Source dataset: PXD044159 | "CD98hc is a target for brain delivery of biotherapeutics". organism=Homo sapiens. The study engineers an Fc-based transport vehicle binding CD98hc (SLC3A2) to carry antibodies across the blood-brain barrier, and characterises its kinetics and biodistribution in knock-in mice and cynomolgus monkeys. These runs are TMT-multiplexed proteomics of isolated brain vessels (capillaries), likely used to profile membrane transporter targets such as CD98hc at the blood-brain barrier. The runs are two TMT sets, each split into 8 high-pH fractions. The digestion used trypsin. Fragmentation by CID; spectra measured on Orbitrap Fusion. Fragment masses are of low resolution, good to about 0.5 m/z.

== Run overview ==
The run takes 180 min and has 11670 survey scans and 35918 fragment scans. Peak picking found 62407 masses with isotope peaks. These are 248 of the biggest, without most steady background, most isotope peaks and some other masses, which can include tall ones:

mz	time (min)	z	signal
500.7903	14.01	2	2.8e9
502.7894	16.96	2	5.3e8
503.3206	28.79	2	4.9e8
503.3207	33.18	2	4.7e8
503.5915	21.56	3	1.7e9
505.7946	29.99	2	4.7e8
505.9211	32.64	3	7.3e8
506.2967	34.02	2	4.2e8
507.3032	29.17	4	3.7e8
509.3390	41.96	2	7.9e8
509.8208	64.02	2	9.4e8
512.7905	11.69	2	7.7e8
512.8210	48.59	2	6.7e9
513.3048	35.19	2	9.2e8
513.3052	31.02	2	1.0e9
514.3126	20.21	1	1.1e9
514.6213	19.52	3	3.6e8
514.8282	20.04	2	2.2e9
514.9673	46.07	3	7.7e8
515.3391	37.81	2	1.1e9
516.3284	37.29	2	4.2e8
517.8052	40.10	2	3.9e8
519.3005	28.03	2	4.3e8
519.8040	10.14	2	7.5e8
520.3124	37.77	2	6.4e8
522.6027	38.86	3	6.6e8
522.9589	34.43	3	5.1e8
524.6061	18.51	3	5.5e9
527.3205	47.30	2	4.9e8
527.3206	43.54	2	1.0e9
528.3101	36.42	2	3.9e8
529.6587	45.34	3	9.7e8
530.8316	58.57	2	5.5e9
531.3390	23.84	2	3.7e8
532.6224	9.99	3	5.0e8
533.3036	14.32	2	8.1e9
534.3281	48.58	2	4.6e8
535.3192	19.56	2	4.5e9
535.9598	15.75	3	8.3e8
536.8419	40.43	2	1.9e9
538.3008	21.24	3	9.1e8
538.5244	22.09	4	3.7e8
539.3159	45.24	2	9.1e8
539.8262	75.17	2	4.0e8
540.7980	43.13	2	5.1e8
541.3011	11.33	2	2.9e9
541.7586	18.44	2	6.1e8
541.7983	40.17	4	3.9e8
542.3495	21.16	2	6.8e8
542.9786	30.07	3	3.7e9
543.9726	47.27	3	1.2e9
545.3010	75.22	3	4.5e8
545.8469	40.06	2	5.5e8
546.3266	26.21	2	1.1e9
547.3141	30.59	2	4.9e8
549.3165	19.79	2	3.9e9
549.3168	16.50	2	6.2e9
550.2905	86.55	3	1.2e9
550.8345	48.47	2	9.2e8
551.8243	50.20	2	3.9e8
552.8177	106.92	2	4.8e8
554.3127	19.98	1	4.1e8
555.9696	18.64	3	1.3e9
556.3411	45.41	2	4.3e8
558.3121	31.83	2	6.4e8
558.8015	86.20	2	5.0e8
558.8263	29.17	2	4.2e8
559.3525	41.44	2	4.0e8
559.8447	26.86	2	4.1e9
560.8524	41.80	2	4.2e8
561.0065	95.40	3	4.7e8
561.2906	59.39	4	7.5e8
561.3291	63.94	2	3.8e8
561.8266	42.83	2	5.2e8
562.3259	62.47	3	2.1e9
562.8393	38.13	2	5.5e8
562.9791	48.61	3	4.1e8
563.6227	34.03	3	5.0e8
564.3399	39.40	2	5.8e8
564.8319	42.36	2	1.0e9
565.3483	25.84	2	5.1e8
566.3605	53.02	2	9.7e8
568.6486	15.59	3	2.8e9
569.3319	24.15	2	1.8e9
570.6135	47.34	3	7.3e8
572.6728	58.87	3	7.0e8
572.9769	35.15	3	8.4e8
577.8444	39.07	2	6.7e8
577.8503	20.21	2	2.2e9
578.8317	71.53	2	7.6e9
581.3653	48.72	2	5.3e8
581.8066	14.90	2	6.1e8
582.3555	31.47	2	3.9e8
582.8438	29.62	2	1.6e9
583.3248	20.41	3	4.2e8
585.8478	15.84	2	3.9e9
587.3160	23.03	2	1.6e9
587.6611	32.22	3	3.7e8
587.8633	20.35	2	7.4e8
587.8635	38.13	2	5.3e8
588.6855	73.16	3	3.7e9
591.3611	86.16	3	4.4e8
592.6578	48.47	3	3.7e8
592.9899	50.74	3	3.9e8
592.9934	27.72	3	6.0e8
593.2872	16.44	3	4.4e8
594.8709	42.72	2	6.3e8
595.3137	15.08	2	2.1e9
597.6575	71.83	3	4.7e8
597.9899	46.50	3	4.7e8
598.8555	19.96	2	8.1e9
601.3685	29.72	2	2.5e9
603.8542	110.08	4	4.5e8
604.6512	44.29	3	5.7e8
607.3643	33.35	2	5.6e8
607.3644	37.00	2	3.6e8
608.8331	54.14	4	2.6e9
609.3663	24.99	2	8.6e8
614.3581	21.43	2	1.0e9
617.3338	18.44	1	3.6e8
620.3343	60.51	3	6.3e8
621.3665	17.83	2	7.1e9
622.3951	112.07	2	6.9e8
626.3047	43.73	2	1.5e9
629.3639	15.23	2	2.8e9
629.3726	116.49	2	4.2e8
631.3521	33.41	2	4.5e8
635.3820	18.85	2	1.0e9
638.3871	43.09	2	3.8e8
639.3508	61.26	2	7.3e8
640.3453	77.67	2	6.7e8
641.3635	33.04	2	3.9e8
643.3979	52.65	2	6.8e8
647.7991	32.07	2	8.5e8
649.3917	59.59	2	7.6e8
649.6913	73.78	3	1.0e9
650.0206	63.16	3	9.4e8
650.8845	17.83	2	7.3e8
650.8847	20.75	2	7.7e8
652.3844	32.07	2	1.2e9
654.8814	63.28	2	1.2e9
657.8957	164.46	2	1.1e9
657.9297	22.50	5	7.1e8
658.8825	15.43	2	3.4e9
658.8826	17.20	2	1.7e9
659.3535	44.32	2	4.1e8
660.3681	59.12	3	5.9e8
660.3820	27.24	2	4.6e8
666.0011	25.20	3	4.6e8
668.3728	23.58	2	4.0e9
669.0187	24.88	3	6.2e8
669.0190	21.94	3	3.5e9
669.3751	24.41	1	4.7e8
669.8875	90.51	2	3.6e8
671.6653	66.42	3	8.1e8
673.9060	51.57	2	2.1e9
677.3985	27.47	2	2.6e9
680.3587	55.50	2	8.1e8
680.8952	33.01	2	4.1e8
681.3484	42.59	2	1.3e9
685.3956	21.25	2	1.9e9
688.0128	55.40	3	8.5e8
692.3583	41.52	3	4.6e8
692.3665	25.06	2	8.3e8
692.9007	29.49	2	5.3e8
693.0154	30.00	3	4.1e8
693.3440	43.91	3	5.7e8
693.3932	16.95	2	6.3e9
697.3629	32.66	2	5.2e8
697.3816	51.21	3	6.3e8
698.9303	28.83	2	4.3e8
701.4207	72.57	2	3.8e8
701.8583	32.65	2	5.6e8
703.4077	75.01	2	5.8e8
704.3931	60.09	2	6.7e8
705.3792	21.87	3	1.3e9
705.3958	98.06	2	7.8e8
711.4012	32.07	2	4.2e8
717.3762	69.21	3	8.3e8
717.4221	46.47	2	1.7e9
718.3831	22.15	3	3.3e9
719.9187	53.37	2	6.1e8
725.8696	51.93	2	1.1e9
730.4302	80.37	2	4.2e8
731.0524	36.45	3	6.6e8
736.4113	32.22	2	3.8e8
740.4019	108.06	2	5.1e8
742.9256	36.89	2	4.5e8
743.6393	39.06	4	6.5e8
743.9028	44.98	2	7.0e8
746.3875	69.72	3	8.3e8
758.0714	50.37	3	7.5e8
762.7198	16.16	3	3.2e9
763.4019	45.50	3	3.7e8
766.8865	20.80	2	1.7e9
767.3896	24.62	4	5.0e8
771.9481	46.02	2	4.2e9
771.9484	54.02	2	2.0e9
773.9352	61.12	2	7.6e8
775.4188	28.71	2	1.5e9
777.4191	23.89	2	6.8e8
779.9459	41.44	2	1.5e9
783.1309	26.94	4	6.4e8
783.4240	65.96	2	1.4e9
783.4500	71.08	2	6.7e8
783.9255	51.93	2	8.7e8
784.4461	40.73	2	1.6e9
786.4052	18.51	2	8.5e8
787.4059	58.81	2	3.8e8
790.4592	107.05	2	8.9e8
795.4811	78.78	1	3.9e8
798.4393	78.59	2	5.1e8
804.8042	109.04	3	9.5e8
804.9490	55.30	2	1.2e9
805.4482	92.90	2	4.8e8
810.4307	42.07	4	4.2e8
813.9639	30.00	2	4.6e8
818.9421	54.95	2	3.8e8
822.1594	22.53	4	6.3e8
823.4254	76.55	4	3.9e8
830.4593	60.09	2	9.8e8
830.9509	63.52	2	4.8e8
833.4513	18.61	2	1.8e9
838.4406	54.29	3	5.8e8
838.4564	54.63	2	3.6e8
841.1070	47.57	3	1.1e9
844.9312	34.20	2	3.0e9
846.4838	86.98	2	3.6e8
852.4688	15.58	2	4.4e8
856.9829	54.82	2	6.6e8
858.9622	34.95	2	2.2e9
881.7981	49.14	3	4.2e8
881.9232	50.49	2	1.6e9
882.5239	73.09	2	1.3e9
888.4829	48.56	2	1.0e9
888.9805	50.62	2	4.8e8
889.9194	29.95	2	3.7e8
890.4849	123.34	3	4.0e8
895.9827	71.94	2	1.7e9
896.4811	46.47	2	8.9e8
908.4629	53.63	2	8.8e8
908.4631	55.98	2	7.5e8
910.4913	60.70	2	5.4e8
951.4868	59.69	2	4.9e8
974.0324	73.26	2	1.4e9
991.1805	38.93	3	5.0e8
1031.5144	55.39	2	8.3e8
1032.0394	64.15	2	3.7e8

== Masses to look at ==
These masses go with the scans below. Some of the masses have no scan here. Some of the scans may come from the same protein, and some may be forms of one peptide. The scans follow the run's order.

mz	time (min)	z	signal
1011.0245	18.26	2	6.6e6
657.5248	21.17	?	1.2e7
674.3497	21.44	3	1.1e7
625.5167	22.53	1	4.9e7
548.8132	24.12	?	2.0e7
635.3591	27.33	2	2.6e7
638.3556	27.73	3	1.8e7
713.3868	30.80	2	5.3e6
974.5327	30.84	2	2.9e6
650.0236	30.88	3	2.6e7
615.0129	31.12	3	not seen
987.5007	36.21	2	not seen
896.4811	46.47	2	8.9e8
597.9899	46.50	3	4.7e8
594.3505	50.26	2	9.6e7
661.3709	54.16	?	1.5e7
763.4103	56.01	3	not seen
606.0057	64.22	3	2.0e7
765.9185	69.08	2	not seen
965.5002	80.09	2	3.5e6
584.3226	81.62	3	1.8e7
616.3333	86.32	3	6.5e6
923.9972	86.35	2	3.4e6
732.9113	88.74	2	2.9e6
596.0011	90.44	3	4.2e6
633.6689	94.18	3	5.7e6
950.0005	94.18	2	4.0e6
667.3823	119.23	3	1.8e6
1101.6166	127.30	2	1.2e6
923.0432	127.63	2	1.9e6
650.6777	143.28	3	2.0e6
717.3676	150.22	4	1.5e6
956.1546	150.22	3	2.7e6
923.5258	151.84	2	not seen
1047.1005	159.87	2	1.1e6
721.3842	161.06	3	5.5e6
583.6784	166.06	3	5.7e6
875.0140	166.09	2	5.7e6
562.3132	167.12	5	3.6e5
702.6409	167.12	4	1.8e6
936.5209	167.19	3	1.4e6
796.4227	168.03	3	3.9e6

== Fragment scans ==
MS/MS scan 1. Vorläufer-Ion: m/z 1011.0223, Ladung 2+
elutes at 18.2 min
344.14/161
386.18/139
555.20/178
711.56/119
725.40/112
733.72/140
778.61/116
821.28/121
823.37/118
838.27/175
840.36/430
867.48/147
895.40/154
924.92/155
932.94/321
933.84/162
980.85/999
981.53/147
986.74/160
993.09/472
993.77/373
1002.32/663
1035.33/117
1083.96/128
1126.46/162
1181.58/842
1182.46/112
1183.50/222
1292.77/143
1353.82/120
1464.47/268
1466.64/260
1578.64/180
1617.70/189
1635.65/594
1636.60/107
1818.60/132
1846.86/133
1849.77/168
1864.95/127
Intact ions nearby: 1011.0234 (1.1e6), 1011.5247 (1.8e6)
Fragment assignments:
- b1, 386.18
- y5, 555.20
- y7, 725.40
- b14(2+), 733.72
- y8-17, 821.28
- b6-17, 823.37
- y8, 838.27
- b6, 840.36
- b17(2+), 867.48
- y9, 895.40
- prec-18(2+), 1002.32
- y11-18, 1035.33
- b10, 1126.46
- y13, 1181.58
- y13 13C, 1182.46
- b11, 1183.50
- b14, 1466.64
- y17, 1578.64
- y18-18, 1617.70
- y18, 1635.65
- y18 13C, 1636.60
- b18, 1846.86
Candidate: (tmt)-RGPNGEAGSAGP(ox)P(ox)GPP(ox)GLR 70%
Source protein: Collagen alpha-2(I) chain (COL1A2, P08123), if the peptide is right

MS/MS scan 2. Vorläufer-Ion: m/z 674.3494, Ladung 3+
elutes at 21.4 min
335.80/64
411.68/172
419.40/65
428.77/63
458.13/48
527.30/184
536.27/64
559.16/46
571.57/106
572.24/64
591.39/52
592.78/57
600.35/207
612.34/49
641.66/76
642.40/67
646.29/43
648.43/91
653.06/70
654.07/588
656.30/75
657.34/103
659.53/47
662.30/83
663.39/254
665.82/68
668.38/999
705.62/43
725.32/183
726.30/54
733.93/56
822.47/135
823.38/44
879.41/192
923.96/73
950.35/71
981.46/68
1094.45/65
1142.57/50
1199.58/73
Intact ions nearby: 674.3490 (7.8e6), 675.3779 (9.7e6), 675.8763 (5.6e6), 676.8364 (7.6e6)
Fragment assignments:
- b4(2+), 335.80
- y8(2+), 411.68
- b6(2+), 428.77
- y4, 458.13
- b9-18(2+), 527.30
- b9(2+), 536.27
- b10(2+), 571.57
- b11-18(2+), 591.39
- b11(2+), 600.35
- y6, 612.34
- prec-18(3+), 668.38
- y7, 725.32
- y7 13C, 726.30
- y8, 822.47
- y8 13C, 823.38
- y9, 879.41
- b18(2+), 923.96
- y10, 950.35
- y12, 1094.45
- b10, 1142.57
- b11, 1199.58
Candidate: (tmt)-RGP(ox)NGEAGSAGPP(ox)GPP(ox)GLR 70%
Source protein: Collagen alpha-2(I) chain (COL1A2, P08123), if the peptide is right

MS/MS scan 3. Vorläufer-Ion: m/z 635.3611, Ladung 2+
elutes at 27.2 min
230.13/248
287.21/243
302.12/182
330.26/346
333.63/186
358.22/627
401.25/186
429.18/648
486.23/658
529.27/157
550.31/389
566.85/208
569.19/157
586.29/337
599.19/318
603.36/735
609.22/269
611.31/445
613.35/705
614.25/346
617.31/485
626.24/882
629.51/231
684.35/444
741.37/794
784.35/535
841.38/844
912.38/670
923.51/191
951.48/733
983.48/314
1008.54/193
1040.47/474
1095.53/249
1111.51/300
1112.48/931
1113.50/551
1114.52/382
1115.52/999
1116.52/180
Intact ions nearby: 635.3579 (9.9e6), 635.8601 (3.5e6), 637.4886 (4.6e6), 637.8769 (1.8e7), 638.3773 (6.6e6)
Fragment assignments:
- b1, 287.21
- y3-17, 302.12
- a2, 330.26
- b2, 358.22
- a3, 401.25
- b3, 429.18
- b4, 486.23
- y5, 529.27
- y6-17, 569.19
- y6, 586.29
- prec-18(2+), 626.24
- b6, 684.35
- b7, 741.37
- y8, 784.35
- y9, 841.38
- y10, 912.38
- a9, 923.51
- b9, 951.48
- y11, 983.48
- b10, 1008.54
- b11, 1095.53
Candidate: (tmt)-GAAGPTGPIGSR 99%
Source protein: Collagen alpha-2(I) chain (COL1A2, P08123)

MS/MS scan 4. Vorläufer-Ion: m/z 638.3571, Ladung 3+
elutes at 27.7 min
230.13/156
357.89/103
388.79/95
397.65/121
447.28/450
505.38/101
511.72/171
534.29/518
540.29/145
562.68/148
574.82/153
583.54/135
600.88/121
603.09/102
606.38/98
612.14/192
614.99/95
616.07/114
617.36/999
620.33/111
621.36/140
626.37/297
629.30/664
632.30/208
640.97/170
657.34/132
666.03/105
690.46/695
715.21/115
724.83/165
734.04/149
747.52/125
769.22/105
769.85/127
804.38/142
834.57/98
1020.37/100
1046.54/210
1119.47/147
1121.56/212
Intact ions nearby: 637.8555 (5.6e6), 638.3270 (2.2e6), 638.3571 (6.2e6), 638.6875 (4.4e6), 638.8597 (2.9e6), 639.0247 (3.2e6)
Fragment assignments:
- b6(2+), 397.65
- y2, 447.28
- b8(2+), 511.72
- y3, 534.29
- b9(2+), 540.29
- b10-18(2+), 574.82
- b11(2+), 612.14
- y11(2+), 629.30
- b12(2+), 640.97
- b5, 657.34
- y5 or b13(2+), 690.46
- b14-18(2+), 724.83
- b14(2+), 734.04
- y6, 747.52
- b15(2+), 769.85
- y7, 834.57
- y10, 1119.47
Candidate: (tmt)-PAATSHVEGSGGVSAK(tmt) 99%
Source protein: Zinc finger protein 512 (ZNF512, Q96ME7)

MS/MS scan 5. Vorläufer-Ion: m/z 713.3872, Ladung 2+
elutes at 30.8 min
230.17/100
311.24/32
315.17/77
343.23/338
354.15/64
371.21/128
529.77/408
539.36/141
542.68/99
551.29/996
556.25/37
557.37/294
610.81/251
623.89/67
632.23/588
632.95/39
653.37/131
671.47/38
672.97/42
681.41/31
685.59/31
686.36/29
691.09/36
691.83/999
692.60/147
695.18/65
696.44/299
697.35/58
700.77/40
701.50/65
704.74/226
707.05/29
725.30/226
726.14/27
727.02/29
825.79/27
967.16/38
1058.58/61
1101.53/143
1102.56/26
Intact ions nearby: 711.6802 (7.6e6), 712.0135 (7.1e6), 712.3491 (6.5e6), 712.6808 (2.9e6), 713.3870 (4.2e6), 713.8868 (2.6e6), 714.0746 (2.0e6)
Fragment assignments: no assignments
Candidate: none found

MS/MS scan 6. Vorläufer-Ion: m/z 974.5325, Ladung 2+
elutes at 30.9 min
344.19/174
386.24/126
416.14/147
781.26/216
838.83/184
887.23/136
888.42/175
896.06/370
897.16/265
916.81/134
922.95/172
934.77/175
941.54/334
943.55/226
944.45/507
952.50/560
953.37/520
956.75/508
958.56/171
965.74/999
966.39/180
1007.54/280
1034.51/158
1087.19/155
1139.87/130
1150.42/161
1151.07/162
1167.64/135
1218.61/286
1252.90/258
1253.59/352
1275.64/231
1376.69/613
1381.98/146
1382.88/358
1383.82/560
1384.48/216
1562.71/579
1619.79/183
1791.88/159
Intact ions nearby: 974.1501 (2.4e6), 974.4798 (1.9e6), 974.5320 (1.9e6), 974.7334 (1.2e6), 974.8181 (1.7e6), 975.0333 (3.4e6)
Fragment assignments:
- b1, 386.24
- y9, 781.26
- b17(2+), 838.83
- a8, 943.55
- prec-18(2+), 965.74
- y12, 1034.51
- b10, 1167.64
- y14, 1218.61
- y15, 1275.64
- y16, 1376.69
- y18, 1562.71
- b16, 1619.79
Candidate: (tmt)-RGETGPSGPVGPAGAVGPR 99%
Source protein: Collagen alpha-2(I) chain (COL1A2, P08123)

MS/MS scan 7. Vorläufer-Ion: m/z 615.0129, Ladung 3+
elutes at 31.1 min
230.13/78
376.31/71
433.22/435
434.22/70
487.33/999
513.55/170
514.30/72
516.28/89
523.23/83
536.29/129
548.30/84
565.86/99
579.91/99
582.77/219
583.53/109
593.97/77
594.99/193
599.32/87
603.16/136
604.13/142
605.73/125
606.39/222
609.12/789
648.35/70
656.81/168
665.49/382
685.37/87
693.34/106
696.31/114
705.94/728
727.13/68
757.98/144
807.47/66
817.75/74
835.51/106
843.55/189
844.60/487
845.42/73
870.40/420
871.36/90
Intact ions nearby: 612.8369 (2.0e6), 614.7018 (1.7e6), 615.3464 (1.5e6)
Fragment assignments:
- y1, 376.31
- y2, 433.22
- y2 13C, 434.22
- b6(2+), 487.33
- b7(2+), 516.28
- y3, 548.30
- b8(2+), 579.91
- prec-18(3+), 609.12
- b9(2+), 648.35
- y4, 685.37
- b10(2+), 705.94
- y11(2+), 757.98
- y6, 870.40
- y6 13C, 871.36
Candidate: (tmt)-VLYRPDGQHDGK(tmt) 99%
Source protein: Contactin-1 (CNTN1, Q12860)

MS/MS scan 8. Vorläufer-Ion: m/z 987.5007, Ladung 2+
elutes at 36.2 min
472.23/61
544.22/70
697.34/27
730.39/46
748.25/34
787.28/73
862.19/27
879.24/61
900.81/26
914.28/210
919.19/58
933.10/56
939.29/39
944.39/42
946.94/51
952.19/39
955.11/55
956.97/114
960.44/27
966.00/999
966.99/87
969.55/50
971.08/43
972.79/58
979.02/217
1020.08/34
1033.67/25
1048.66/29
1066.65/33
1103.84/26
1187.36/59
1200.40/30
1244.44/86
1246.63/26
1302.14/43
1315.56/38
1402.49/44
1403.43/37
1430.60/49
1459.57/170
Fragment assignments:
- y10(2+), 472.23
- y12(2+), 544.22
- y8, 730.39
- y9, 787.28
- b8, 944.39
- b10, 1187.36
- y13, 1200.40
- b11, 1244.44
- b12, 1315.56
- b13, 1402.49
- b13 13C, 1403.43
- b14, 1459.57
Candidate: (tmt)-AGVM(ox)GP(ox)P(ox)GSRGASGP(ox)AGVR 70%
Source protein: Collagen alpha-2(I) chain (COL1A2, P08123), if the peptide is right

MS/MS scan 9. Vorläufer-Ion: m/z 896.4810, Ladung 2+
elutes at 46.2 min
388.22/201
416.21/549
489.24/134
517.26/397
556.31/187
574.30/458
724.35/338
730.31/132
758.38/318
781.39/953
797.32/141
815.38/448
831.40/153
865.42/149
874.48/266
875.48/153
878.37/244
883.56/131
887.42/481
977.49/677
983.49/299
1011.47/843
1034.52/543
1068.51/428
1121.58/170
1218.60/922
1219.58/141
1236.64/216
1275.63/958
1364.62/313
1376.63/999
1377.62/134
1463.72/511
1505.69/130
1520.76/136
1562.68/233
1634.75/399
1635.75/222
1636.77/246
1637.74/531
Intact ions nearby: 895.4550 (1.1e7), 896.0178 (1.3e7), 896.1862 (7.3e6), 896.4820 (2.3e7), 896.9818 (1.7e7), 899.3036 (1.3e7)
Compared with scan 6, this peptide measures about 156.10 Da lighter. The peaks in common include that scan's y9, y12, y14, y15 and y16. Shifted by that mass: scan 6's b10 to 1011.47 (b9 here), b16 to 1463.72 (b15 here).
Fragment assignments:
- a2, 388.22
- b2, 416.21
- a3, 489.24
- b3, 517.26
- y6, 556.31
- b4, 574.30
- y8, 724.35
- a6, 730.31
- b6, 758.38
- y9, 781.39
- b7-18, 797.32
- b7, 815.38
- prec-18(2+), 887.42
- y11, 977.49
- a9, 983.49
- b9, 1011.47
- y12, 1034.52
- b10, 1068.51
- y13, 1121.58
- y14, 1218.60
- y14 13C, 1219.58
- b12, 1236.64
- y15, 1275.63
- b14, 1364.62
- y16, 1376.63
- y16 13C, 1377.62
- b15, 1463.72
- y17, 1505.69
- b16, 1520.76
Candidate: (tmt)-GETGPSGPVGPAGAVGPR 99%
Source protein: Collagen alpha-2(I) chain (COL1A2, P08123)

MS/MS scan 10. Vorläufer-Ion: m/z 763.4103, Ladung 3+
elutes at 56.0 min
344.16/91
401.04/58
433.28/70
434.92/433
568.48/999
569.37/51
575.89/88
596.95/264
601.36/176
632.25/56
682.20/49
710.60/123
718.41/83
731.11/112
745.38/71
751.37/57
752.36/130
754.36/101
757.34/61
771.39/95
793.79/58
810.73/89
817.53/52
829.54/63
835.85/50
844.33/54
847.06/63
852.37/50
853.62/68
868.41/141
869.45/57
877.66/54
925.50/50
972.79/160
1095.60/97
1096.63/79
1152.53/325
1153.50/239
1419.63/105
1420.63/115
Fragment assignments:
- y2, 433.28
- y7(2+), 434.92
- y10(2+), 568.48
- y11(2+), 596.95
- y4, 601.36
- b13(2+), 682.20
- b14(2+), 710.60
- b6, 752.36
- y6-17, 754.36
- prec-18(3+), 757.34
- y6, 771.39
- y16(2+), 817.53
- b17(2+), 844.33
- y7, 868.41
- y7 13C, 869.45
- y8, 925.50
- b14, 1420.63
Candidate: (tmt)-TGPP(ox)GPSGISGPP(ox)GPP(ox)GPAGK(tmt) 35%
Source protein: Collagen alpha-2(I) chain (COL1A2, P08123), if the peptide is right

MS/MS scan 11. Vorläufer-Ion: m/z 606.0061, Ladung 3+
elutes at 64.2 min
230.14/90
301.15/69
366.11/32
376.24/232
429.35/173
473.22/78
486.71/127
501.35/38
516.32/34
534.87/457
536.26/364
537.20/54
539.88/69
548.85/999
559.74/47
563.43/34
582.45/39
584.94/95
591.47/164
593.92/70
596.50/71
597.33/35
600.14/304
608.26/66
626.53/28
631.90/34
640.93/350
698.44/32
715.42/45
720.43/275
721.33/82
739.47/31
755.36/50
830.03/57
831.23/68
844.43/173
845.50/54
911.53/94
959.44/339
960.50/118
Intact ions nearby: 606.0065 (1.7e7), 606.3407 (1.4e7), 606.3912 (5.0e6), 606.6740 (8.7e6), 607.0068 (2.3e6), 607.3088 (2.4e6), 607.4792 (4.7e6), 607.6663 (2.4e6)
Fragment assignments:
- b1, 301.15
- y1, 376.24
- y5(2+), 429.35
- a3, 473.22
- y6(2+), 486.71
- b3, 501.35
- y2, 536.26
- y2 13C, 537.20
- b8-18(2+), 539.88
- b8(2+), 548.85
- prec-18(3+), 600.14
- y8(2+), 608.26
- b10-18(2+), 631.90
- b10(2+), 640.93
- b5, 715.42
- y4, 720.43
- y4 13C, 721.33
- b6, 844.43
- b6 13C, 845.50
- b7, 959.44
- b7 13C, 960.50
Candidate: (tmt)-ATVTLEDHLAC(cam)K(tmt) 99%
Source protein: Platelet-derived growth factor subunit B (PDGFB, P01127)

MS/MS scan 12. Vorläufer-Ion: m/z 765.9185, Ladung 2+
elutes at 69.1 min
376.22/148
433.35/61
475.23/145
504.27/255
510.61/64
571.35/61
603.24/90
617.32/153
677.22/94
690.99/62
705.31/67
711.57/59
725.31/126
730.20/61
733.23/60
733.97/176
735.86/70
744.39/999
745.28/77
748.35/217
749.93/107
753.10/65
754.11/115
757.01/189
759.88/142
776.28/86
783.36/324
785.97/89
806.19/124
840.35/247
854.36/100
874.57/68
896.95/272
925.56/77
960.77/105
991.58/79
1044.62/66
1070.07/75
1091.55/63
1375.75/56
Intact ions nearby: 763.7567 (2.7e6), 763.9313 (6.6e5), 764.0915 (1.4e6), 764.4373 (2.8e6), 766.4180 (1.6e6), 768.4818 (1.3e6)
Fragment assignments:
- y1, 376.22
- y2, 433.35
- y4, 725.31
- prec-18(2+), 757.01
- b6, 806.19
- y5, 840.35
- y7, 1044.62
Candidate: (tmt)-SAVGFDYQ(deam)GK(tmt) 50%
Source protein: Src substrate cortactin (CTTN, Q14247), if the peptide is right

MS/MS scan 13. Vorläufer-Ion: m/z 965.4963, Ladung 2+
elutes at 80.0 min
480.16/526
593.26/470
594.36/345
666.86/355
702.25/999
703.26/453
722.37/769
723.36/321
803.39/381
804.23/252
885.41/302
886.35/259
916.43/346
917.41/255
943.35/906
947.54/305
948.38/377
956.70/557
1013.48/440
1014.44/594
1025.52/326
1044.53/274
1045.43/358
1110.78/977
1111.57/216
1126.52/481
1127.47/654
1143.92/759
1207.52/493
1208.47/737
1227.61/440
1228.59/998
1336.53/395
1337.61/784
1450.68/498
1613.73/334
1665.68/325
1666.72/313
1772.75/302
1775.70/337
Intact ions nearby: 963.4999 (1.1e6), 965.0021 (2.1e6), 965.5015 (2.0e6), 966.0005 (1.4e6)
Fragment assignments:
- b2, 480.16
- b3, 593.26
- y6, 702.25
- y6 13C, 703.26
- b4, 722.37
- b4 13C, 723.36
- y7, 803.39
- y7 13C, 804.23
- b5, 885.41
- y8, 916.43
- y8 13C, 917.41
- prec-18(2+), 956.70
- b6, 1014.44
- y9, 1045.43
- b7, 1127.47
- y10, 1208.47
- b8, 1228.59
- y11, 1337.61
- y12, 1450.68
- y13, 1613.73
Candidate: (tmt)-SYIEYQ(deam)LTPTNTNR 50% or (tmt)-SYIEYQLTPTNTNR isolated at M+1 15% or (tmt)-SYIEYQLTPTNTN(deam)R 15% or (tmt)-SYIEYQLTPTN(deam)TNR 15%
Source protein: Sorting nexin-9 (SNX9, Q9Y5X1)

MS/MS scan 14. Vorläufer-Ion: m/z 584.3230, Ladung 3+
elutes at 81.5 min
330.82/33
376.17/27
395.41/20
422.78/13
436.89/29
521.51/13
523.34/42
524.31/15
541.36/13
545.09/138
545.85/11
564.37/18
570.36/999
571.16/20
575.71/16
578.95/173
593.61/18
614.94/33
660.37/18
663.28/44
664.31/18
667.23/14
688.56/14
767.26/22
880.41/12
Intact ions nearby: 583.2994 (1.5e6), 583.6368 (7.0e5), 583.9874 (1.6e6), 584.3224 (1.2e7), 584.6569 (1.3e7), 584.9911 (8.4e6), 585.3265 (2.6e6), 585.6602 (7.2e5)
Fragment assignments: no assignments
Candidate: no reliable match

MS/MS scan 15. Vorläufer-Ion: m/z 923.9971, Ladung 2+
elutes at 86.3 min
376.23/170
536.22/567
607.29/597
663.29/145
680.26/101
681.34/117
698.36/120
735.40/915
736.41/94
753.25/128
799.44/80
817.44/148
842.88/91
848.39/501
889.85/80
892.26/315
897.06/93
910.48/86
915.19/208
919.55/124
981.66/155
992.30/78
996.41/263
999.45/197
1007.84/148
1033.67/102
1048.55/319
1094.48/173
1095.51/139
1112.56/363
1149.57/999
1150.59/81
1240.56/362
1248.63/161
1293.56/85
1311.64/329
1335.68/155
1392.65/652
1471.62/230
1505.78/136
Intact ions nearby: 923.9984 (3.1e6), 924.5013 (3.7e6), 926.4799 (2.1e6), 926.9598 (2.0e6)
Fragment assignments:
- y1, 376.23
- y2, 536.22
- y3, 607.29
- b7-18, 680.26
- b7-17, 681.34
- b7, 698.36
- y4, 735.40
- y4 13C, 736.41
- y12(2+), 753.25
- b8, 799.44
- y13(2+), 817.44
- y5, 848.39
- b9-18, 910.48
- prec-18(2+), 915.19
- y6, 919.55
- b10, 999.45
- y7, 1048.55
- b11-18, 1094.48
- b11, 1112.56
- y8, 1149.57
- y8 13C, 1150.59
- b12, 1240.56
- y9, 1248.63
- b13-18, 1293.56
- b13, 1311.64
- y10, 1335.68
- y11, 1392.65
- b14, 1471.62
- y12, 1505.78
Candidate: VNQIGSVTEAIQAC(cam)K(tmt) 99%
Source protein: Gamma-enolase (ENO2, P09104)

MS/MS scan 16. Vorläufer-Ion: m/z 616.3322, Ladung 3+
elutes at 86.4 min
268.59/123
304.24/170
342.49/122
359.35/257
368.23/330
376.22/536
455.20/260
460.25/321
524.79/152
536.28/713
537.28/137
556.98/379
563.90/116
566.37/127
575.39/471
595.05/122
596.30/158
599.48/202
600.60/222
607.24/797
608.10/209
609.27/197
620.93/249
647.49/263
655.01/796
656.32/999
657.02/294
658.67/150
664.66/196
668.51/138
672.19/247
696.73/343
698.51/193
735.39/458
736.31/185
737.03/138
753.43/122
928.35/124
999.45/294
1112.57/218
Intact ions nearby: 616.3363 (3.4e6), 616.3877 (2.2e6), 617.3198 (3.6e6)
The same neutral mass as scan 15, in a different charge state and at about the same time. Recurring here: scan 15's b7, b10, b11, y1, y2, y3, y4 and y12(2+).
Fragment assignments:
- y2(2+), 268.59
- y3(2+), 304.24
- y4(2+), 368.23
- y1, 376.22
- b4, 455.20
- y6(2+), 460.25
- y7(2+), 524.79
- y2, 536.28
- y2 13C, 537.28
- b11(2+), 556.98
- y8-18(2+), 566.37
- y8(2+), 575.39
- y3, 607.24
- y3 13C, 608.10
- b12(2+), 620.93
- b13-18(2+), 647.49
- b13(2+), 656.32
- y10(2+), 668.51
- y11(2+), 696.73
- b7, 698.51
- y4, 735.39
- y12(2+), 753.43
- b9, 928.35
- b10, 999.45
- b11, 1112.57
Candidate: VNQIGSVTEAIQAC(cam)K(tmt) 99%
Source protein: Gamma-enolase (ENO2, P09104)

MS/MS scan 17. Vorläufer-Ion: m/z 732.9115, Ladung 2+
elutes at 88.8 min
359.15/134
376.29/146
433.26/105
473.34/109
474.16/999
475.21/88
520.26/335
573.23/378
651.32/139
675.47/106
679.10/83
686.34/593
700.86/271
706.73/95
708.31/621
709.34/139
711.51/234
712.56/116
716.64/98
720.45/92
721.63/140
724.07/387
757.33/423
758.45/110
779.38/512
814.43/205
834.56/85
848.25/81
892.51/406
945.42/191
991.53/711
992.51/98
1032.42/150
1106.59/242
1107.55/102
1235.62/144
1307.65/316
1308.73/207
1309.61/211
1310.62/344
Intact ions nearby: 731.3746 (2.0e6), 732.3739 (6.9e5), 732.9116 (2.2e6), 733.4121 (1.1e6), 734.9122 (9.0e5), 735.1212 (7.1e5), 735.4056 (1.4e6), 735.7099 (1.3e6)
Fragment assignments:
- b1, 359.15
- y1, 376.29
- y2, 433.26
- b2, 474.16
- b2 13C, 475.21
- y3, 520.26
- b3, 573.23
- y4, 651.32
- b4, 686.34
- y5, 708.31
- y5 13C, 709.34
- prec-18(2+), 724.07
- b5, 757.33
- b5 13C, 758.45
- y6, 779.38
- b6, 814.43
- y7, 892.51
- b7, 945.42
- y8, 991.53
- y8 13C, 992.51
- b8, 1032.42
- y9, 1106.59
- y9 13C, 1107.55
Candidate: (tmt)-EDVLAGMSGK(tmt) 99%
Source protein: DNA topoisomerase 2-beta (TOP2B, Q02880)

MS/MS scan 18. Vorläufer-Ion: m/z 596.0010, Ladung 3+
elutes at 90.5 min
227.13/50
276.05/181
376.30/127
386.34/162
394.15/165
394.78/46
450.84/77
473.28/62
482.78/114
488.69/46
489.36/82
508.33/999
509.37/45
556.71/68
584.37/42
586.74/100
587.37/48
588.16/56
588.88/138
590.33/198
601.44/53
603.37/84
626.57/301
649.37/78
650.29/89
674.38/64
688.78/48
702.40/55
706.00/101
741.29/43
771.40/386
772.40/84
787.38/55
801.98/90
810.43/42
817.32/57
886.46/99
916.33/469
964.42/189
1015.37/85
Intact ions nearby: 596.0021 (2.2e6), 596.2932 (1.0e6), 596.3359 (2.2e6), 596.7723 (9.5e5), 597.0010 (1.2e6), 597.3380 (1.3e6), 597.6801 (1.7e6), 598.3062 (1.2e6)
Fragment assignments:
- y1, 376.30
- y5(2+), 386.34
- b5(2+), 394.15
- b6(2+), 450.84
- y2, 489.36
- b7(2+), 508.33
- b8(2+), 556.71
- prec-18(3+), 590.33
- y3, 603.37
- b10(2+), 649.37
- b4, 650.29
- y4, 674.38
- b11(2+), 706.00
- y5, 771.40
- y5 13C, 772.40
- b5, 787.38
- y6, 886.46
- b7, 1015.37
Candidate: (tmt)-EGSFHLDPANLK(tmt) 99%
Source protein: Laminin subunit alpha-3 (LAMA3, Q16787)

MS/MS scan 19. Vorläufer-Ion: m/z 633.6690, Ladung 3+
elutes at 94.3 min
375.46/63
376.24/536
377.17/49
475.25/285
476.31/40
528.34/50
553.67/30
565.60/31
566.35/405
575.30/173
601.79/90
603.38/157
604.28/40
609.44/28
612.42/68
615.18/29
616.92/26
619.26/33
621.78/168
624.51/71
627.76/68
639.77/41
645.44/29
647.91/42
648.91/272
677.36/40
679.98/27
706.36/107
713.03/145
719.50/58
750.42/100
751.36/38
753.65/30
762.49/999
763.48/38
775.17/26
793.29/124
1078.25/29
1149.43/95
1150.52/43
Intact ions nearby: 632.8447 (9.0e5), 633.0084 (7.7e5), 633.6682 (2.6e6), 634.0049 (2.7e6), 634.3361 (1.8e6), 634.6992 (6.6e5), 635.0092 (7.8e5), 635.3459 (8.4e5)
Fragment assignments:
- y1, 376.24
- y1 13C, 377.17
- y2, 475.25
- y2 13C, 476.31
- b9-18(2+), 566.35
- b3 or b9(2+), 575.30
- y3, 603.38
- y3 13C, 604.28
- b10-18(2+), 639.77
- b10(2+), 648.91
- b4, 706.36
- b11(2+), 713.03
- y4, 750.42
- y4 13C, 751.36
- b12(2+), 762.49
- b5, 793.29
- b9, 1149.43
- b9 13C, 1150.52
Candidate: (tmt)-DETMSPSTAFQVK(tmt) 99%
Source protein: Contactin-1 (CNTN1, Q12860)

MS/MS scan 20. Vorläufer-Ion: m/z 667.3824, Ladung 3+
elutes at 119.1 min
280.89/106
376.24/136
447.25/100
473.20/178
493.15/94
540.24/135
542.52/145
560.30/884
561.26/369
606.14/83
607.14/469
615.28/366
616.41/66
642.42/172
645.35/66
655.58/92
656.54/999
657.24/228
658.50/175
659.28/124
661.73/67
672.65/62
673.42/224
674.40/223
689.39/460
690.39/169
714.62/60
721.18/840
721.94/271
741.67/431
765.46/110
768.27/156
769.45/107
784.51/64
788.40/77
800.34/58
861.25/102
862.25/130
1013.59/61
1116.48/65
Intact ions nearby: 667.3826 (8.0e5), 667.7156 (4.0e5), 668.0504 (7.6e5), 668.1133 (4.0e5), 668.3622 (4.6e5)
Fragment assignments:
- y3(2+), 280.89
- y1, 376.24
- b9(2+) or y8-18(2+), 542.52
- y3, 560.30
- y3 13C, 561.26
- b10(2+), 607.14
- a5, 645.35
- b11(2+), 656.54
- prec-18(3+), 661.73
- b5, 673.42
- y4, 689.39
- y4 13C, 690.39
- b12(2+), 721.18
- y5, 788.40
Candidate: (tmt)-GLSSVPEIAEVEPSK(tmt) 90%
Source protein: Microtubule-associated protein 2 (MAP2, P11137)

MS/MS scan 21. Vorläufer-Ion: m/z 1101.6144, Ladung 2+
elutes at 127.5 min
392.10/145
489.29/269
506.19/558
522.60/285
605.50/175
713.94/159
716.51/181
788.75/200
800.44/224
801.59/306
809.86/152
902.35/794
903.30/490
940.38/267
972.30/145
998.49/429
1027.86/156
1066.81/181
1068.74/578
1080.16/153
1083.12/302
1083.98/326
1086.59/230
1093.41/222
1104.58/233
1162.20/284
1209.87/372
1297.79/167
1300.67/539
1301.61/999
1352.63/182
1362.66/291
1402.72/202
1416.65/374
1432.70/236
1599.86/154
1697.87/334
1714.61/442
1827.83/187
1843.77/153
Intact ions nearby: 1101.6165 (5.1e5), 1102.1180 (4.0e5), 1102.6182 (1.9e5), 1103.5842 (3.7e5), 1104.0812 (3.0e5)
Fragment assignments:
- y2, 489.29
- b2, 506.19
- b4, 716.51
- y5, 800.44
- b6, 902.35
- b6 13C, 903.30
- y7-17, 998.49
- y10, 1300.67
- b11, 1402.72
- y13, 1599.86
Candidate: (tmt)-LYPIAN(deam)GNNQSPVDIK(tmt) 50%
Source protein: Carbonic anhydrase 1 (CA1, P00915), if the peptide is right

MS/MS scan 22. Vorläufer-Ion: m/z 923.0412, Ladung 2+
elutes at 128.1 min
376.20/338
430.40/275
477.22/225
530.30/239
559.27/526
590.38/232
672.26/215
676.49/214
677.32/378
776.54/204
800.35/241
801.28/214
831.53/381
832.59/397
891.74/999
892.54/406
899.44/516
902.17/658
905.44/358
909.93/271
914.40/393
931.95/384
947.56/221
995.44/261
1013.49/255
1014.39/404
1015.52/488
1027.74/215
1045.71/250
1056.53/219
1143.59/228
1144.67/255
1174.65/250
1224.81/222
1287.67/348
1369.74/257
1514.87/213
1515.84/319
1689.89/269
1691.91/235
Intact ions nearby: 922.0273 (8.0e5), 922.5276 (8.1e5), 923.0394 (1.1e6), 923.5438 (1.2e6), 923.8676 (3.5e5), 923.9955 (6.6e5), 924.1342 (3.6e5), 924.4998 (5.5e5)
Fragment assignments:
- y1, 376.20
- b2, 430.40
- y2, 477.22
- b3, 559.27
- y3, 590.38
- b4, 672.26
- b5, 800.35
- y5, 831.53
- b6, 899.44
- prec-18(2+), 914.40
- b7, 1014.39
- y7-18, 1027.74
- y7, 1045.71
Candidate: (tmt)-EAELQVDQILTK(tmt) 99%
Source protein: Laminin subunit alpha-3 (LAMA3, Q16787)

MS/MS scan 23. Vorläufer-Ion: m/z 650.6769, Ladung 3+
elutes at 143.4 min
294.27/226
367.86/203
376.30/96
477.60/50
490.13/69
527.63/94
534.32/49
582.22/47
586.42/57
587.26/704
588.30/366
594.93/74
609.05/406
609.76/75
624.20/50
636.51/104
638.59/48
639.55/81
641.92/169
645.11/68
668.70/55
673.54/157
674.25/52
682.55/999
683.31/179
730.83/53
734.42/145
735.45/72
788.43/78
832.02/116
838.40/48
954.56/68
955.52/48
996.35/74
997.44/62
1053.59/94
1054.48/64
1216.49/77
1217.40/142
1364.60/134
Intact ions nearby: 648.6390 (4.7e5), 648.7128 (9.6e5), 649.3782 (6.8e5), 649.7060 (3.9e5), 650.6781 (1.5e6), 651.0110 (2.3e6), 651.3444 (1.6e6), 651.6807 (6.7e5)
Fragment assignments:
- y3(2+), 294.27
- y4(2+), 367.86
- y1, 376.30
- b10(2+), 527.63
- y7(2+), 534.32
- b5, 582.22
- y3, 587.26
- y3 13C, 588.30
- b11(2+), 609.05
- b12-18(2+), 673.54
- b12(2+), 682.55
- b13(2+), 730.83
- y4, 734.42
- y4 13C, 735.45
- y6, 954.56
- y6 13C, 955.52
- b9, 996.35
- b10, 1053.59
- b10 13C, 1054.48
- b11, 1216.49
Candidate: HSDELTSLLGYFPNK(tmt) 99%
Source protein: DNA repair protein RAD50 (RAD50, Q92878)

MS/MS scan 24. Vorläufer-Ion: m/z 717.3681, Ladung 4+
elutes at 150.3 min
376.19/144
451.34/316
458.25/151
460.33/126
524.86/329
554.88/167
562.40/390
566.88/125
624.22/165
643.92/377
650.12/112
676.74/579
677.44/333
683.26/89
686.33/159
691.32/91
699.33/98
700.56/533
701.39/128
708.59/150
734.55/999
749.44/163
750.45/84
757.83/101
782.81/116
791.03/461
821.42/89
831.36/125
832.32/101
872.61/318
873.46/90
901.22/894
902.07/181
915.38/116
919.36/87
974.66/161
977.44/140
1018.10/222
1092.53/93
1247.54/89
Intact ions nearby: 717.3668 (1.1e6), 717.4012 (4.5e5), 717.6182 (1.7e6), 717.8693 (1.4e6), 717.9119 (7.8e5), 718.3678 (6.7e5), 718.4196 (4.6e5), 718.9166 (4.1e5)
Fragment assignments:
- y9(2+), 554.88
- b9(2+), 562.40
- y16(3+), 650.12
- y11(2+), 676.74
- b11-18(2+) or a5, 691.32
- b11(2+), 700.56
- y12(2+), 734.55
- b12(2+), 757.83
- y13(2+), 791.03
- y14(2+), 872.61
- y15(2+), 901.22
- b7, 919.36
- y16(2+), 974.66
- b16(2+), 977.44
- y17(2+), 1018.10
Candidate: (tmt)-STEATLSFGYLDPFPPEERPEVR 90%
Source protein: Contactin-1 (CNTN1, Q12860)

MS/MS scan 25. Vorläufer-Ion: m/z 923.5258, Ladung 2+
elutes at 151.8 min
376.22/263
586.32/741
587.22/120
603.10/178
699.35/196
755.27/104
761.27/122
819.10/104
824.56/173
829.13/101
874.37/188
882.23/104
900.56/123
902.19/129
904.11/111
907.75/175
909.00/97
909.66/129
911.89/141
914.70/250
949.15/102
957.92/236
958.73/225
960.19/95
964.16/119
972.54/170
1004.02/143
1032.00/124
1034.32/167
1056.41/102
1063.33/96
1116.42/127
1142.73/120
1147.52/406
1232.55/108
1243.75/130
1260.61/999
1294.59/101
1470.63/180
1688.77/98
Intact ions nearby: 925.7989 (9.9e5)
Fragment assignments:
- y1, 376.22
- y3, 586.32
- y3 13C, 587.22
- b3, 603.10
- y4, 699.35
- b5, 761.27
- b6, 874.37
- prec-18(2+), 914.70
- y6, 972.54
- b7, 1034.32
- y8, 1142.73
- b8, 1147.52
- a9, 1232.55
- y9, 1243.75
- b9, 1260.61
- b11, 1470.63
Candidate: (tmt)-DEETGLC(cam)LLPLK(tmt) 99%
Source protein: Desmoplakin (DSP, P15924)

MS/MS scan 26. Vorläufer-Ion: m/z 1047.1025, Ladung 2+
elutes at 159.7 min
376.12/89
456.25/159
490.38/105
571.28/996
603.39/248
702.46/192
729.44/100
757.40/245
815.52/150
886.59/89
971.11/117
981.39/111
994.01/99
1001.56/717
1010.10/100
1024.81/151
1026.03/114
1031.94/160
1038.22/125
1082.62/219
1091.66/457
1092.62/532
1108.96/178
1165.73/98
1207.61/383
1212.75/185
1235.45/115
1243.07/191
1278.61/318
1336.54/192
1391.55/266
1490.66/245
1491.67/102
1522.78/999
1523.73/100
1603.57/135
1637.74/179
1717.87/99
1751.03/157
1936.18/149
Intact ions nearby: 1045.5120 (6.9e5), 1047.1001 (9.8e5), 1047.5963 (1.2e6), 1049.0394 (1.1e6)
Fragment assignments:
- y1, 376.12
- b2, 456.25
- y2, 490.38
- b3, 571.28
- y3, 603.39
- y4, 702.46
- a5, 729.44
- b5, 757.40
- y5, 815.52
- b6, 886.59
- b7, 1001.56
- prec-18(2+), 1038.22
- y7, 1092.62
- y8, 1207.61
- b9, 1278.61
- y9, 1336.54
- b10, 1391.55
- b11, 1490.66
- b11 13C, 1491.67
- y11, 1522.78
- y11 13C, 1523.73
- y12, 1637.74
- b13, 1717.87
- y13, 1751.03
Candidate: (tmt)-ILDSVEDNYIVLNK(tmt) 99%
Source protein: Insulin receptor (INSR, P06213)

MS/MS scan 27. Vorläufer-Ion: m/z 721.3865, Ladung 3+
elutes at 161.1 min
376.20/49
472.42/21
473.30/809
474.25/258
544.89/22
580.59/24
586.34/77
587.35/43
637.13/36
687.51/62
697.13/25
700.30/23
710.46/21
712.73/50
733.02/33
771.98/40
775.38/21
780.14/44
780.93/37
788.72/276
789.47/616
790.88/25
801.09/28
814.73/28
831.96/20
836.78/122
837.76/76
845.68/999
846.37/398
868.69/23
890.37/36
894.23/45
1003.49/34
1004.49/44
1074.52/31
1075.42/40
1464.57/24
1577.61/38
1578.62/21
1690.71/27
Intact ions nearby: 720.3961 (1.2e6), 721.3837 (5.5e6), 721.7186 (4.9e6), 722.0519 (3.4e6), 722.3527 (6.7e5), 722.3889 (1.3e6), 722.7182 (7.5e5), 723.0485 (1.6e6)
Fragment assignments:
- y2, 473.30
- y2 13C, 474.25
- y7(2+), 544.89
- y8(2+), 580.59
- y3, 586.34
- y9(2+), 637.13
- y10(2+), 687.51
- b14(2+), 788.72
- b15-18(2+) or b15-17(2+), 836.78
- b15(2+), 845.68
- b8, 890.37
- b9, 1003.49
- b10, 1074.52
Candidate: FLDGNELTLADC(cam)NLLPK(tmt) 90%
Source protein: Chloride intracellular channel protein 1 (CLIC1, O00299)

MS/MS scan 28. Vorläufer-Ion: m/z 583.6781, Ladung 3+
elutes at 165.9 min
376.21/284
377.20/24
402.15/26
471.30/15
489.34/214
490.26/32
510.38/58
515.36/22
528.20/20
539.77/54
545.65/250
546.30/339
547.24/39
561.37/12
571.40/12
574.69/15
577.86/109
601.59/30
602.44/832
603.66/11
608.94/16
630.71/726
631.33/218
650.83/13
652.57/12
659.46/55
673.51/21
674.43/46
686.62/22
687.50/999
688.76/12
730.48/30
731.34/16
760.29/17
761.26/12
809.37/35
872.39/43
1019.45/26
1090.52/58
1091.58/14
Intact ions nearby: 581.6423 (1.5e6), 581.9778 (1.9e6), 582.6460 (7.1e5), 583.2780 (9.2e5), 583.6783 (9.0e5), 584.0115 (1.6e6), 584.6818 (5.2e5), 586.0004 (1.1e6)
Fragment assignments:
- y1, 376.21
- y1 13C, 377.20
- y2, 489.34
- y2 13C, 490.26
- b7(2+), 510.38
- b8(2+), 545.65
- y3, 546.30
- y3 13C, 547.24
- prec-18(3+), 577.86
- b9(2+), 602.44
- b10(2+), 630.71
- y4, 659.46
- b11(2+), 687.50
- y5, 730.48
- y5 13C, 731.34
- b6, 872.39
- b7, 1019.45
- b8, 1090.52
- b8 13C, 1091.58
Candidate: (tmt)-DEGVELFAIGIK(tmt) 90%
Source protein: Collagen alpha-1(XII) chain (COL12A1, Q99715)

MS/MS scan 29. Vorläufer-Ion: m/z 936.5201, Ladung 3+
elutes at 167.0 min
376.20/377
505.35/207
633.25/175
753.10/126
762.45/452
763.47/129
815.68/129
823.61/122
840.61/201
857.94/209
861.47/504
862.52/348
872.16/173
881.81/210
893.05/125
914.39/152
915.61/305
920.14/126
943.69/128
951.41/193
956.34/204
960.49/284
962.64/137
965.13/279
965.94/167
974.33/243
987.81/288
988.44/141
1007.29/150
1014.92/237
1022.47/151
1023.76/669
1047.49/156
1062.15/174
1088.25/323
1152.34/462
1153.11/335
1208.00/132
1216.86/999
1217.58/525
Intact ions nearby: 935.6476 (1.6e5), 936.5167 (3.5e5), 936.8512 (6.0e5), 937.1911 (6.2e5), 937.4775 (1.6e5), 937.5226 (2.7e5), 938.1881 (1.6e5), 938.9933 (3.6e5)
Fragment assignments:
- y1, 376.20
- y2, 505.35
- y3 or b6-17, 633.25
- y12(2+), 753.10
- y4, 762.45
- y4 13C, 763.47
- y5, 861.47
- y5 13C, 862.52
- b18-18(2+), 872.16
- b19-18(2+), 915.61
- y16-18(2+), 920.14
- b9, 951.41
- y6, 960.49
- b20-18(2+), 965.13
- b20(2+), 974.33
- b10, 1022.47
- b21(2+), 1023.76
- y7, 1047.49
- b22(2+), 1088.25
- b23(2+), 1152.34
- b24(2+), 1216.86
- y9, 1217.58
Candidate: AVDHINSTIAPALISSGLSVVEQEK(tmt) 90%
Source protein: Gamma-enolase (ENO2, P09104)

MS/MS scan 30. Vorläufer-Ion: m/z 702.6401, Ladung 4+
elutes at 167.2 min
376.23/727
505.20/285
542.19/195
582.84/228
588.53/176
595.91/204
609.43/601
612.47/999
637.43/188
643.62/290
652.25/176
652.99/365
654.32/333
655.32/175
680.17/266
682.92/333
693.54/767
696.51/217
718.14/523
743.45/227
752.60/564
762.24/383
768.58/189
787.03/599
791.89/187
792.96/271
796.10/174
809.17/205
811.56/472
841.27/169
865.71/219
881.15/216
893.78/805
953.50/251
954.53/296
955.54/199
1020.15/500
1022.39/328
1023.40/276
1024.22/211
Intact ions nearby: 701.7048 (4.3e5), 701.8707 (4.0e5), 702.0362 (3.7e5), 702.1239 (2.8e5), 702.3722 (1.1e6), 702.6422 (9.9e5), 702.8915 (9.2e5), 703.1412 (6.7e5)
Same neutral mass as scan 29, in a different charge state and at about the same time. Recurring here: scan 29's b10, y1, y2 and y4.
Fragment assignments:
- y1, 376.23
- y2, 505.20
- b12(2+), 595.91
- y9(2+), 609.43
- b13(2+), 652.25
- y11(2+), 696.51
- b15-18(2+), 743.45
- b15(2+), 752.60
- y4, 762.24
- b16-18(2+), 787.03
- b16(2+), 796.10
- y13(2+), 809.17
- b18(2+), 881.15
- y15(2+), 893.78
- b10, 1022.39
Candidate: AVDHINSTIAPALISSGLSVVEQEK(tmt) 90%
Source protein: Gamma-enolase (ENO2, P09104)

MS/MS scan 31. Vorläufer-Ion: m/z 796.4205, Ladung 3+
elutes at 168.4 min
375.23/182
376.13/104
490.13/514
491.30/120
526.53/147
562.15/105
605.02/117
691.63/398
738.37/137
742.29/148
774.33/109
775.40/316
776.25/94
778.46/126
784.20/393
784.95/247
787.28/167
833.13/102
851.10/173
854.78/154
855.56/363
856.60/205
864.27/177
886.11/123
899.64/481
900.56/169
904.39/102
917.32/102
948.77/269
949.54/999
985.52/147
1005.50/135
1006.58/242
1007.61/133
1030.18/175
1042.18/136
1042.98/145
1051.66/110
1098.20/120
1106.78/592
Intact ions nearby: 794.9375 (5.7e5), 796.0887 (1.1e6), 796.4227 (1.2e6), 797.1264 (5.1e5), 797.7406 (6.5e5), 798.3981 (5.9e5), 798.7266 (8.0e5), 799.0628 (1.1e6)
Fragment assignments:
- y3, 375.23
- y4, 490.13
- y4 13C, 491.30
- b11(2+), 691.63
- b12(2+), 742.29
- y7, 775.40
- y7 13C, 776.25
- b6, 855.56
- b6 13C, 856.60
- b14(2+), 864.27
- b15(2+), 899.64
- y8, 904.39
- y9, 1005.50
- b17(2+), 1006.58
- b18(2+), 1042.18
- b8, 1051.66
- b19(2+), 1106.78
Candidate: (tmt)-ILLQGTPVAQMTEDAVDAER isolated at M+1 90%
Source protein: Complement C3 (C3, P01024)

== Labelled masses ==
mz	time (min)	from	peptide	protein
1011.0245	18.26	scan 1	(tmt)-RGPNGEAGSAGP(ox)P(ox)GPP(ox)GLR (uncertain)	COL1A2, if the peptide is right
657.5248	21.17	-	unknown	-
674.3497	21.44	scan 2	(tmt)-RGP(ox)NGEAGSAGPP(ox)GPP(ox)GLR (uncertain)	COL1A2, if the peptide is right
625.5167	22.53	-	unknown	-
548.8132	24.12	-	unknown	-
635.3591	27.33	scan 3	(tmt)-GAAGPTGPIGSR	COL1A2
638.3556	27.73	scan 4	(tmt)-PAATSHVEGSGGVSAK(tmt)	ZNF512
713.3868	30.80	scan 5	unknown	-
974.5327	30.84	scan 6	(tmt)-RGETGPSGPVGPAGAVGPR	COL1A2
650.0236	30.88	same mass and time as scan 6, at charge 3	(tmt)-RGETGPSGPVGPAGAVGPR	COL1A2
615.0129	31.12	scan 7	(tmt)-VLYRPDGQHDGK(tmt)	CNTN1
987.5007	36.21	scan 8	(tmt)-AGVM(ox)GP(ox)P(ox)GSRGASGP(ox)AGVR (uncertain)	COL1A2, if the peptide is right
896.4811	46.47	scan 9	(tmt)-GETGPSGPVGPAGAVGPR	COL1A2
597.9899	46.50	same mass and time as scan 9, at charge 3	(tmt)-GETGPSGPVGPAGAVGPR	COL1A2
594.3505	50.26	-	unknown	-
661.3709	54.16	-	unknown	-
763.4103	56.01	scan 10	(tmt)-TGPP(ox)GPSGISGPP(ox)GPP(ox)GPAGK(tmt) (only a guess)	COL1A2, if the peptide is right
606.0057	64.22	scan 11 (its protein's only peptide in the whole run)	(tmt)-ATVTLEDHLAC(cam)K(tmt)	PDGFB (rests on one peptide)
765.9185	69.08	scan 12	(tmt)-SAVGFDYQ(deam)GK(tmt) (uncertain)	CTTN, if the peptide is right
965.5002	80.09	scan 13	(tmt)-SYIEYQ(deam)LTPTNTNR (modification uncertain)	SNX9
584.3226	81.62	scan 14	unknown	-
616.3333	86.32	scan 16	VNQIGSVTEAIQAC(cam)K(tmt)	ENO2
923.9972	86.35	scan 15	VNQIGSVTEAIQAC(cam)K(tmt)	ENO2
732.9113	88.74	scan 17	(tmt)-EDVLAGMSGK(tmt)	TOP2B
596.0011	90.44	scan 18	(tmt)-EGSFHLDPANLK(tmt)	LAMA3
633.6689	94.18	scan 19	(tmt)-DETMSPSTAFQVK(tmt)	CNTN1
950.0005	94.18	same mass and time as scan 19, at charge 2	(tmt)-DETMSPSTAFQVK(tmt)	CNTN1
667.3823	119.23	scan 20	(tmt)-GLSSVPEIAEVEPSK(tmt)	MAP2
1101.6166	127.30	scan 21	(tmt)-LYPIAN(deam)GNNQSPVDIK(tmt) (uncertain)	CA1, if the peptide is right
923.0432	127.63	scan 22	(tmt)-EAELQVDQILTK(tmt)	LAMA3
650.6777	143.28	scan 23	HSDELTSLLGYFPNK(tmt)	RAD50
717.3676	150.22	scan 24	(tmt)-STEATLSFGYLDPFPPEERPEVR	CNTN1
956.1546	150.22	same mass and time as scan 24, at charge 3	(tmt)-STEATLSFGYLDPFPPEERPEVR	CNTN1
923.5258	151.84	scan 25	(tmt)-DEETGLC(cam)LLPLK(tmt)	DSP
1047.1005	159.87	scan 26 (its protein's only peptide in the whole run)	(tmt)-ILDSVEDNYIVLNK(tmt)	INSR (rests on one peptide)
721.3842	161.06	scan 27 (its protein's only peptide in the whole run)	FLDGNELTLADC(cam)NLLPK(tmt)	CLIC1 (rests on one peptide)
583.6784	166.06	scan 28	(tmt)-DEGVELFAIGIK(tmt)	COL12A1
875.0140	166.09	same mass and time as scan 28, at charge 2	(tmt)-DEGVELFAIGIK(tmt)	COL12A1
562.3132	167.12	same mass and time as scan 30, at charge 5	AVDHINSTIAPALISSGLSVVEQEK(tmt)	ENO2
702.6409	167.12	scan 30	AVDHINSTIAPALISSGLSVVEQEK(tmt)	ENO2
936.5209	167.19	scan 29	AVDHINSTIAPALISSGLSVVEQEK(tmt)	ENO2
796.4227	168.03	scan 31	(tmt)-ILLQGTPVAQMTEDAVDAER isolated at M+1	C3

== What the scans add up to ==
- Scans 3, 6 and 9: 3 peptides of Collagen alpha-2(I) chain (COL1A2, P08123). These scans cover residues 598-609 and 978-996 of its 1366 residues. Scans 1, 2, 8 and 10 may belong here too.
- Scans 7, 19 and 24: 3 peptides of Contactin-1 (CNTN1, Q12860). These scans cover residues 125-147, 771-783 and 942-953 of its 1018 residues.
- Scans 15, 16, 29 and 30: 2 peptides of Gamma-enolase (ENO2, P09104). These scans cover residues 65-89 and 344-358 of its 434 residues.
- Scans 18 and 22: 2 peptides of Laminin subunit alpha-3 (LAMA3, Q16787). These scans cover residues 1440-1451 and 2468-2479 of its 3333 residues.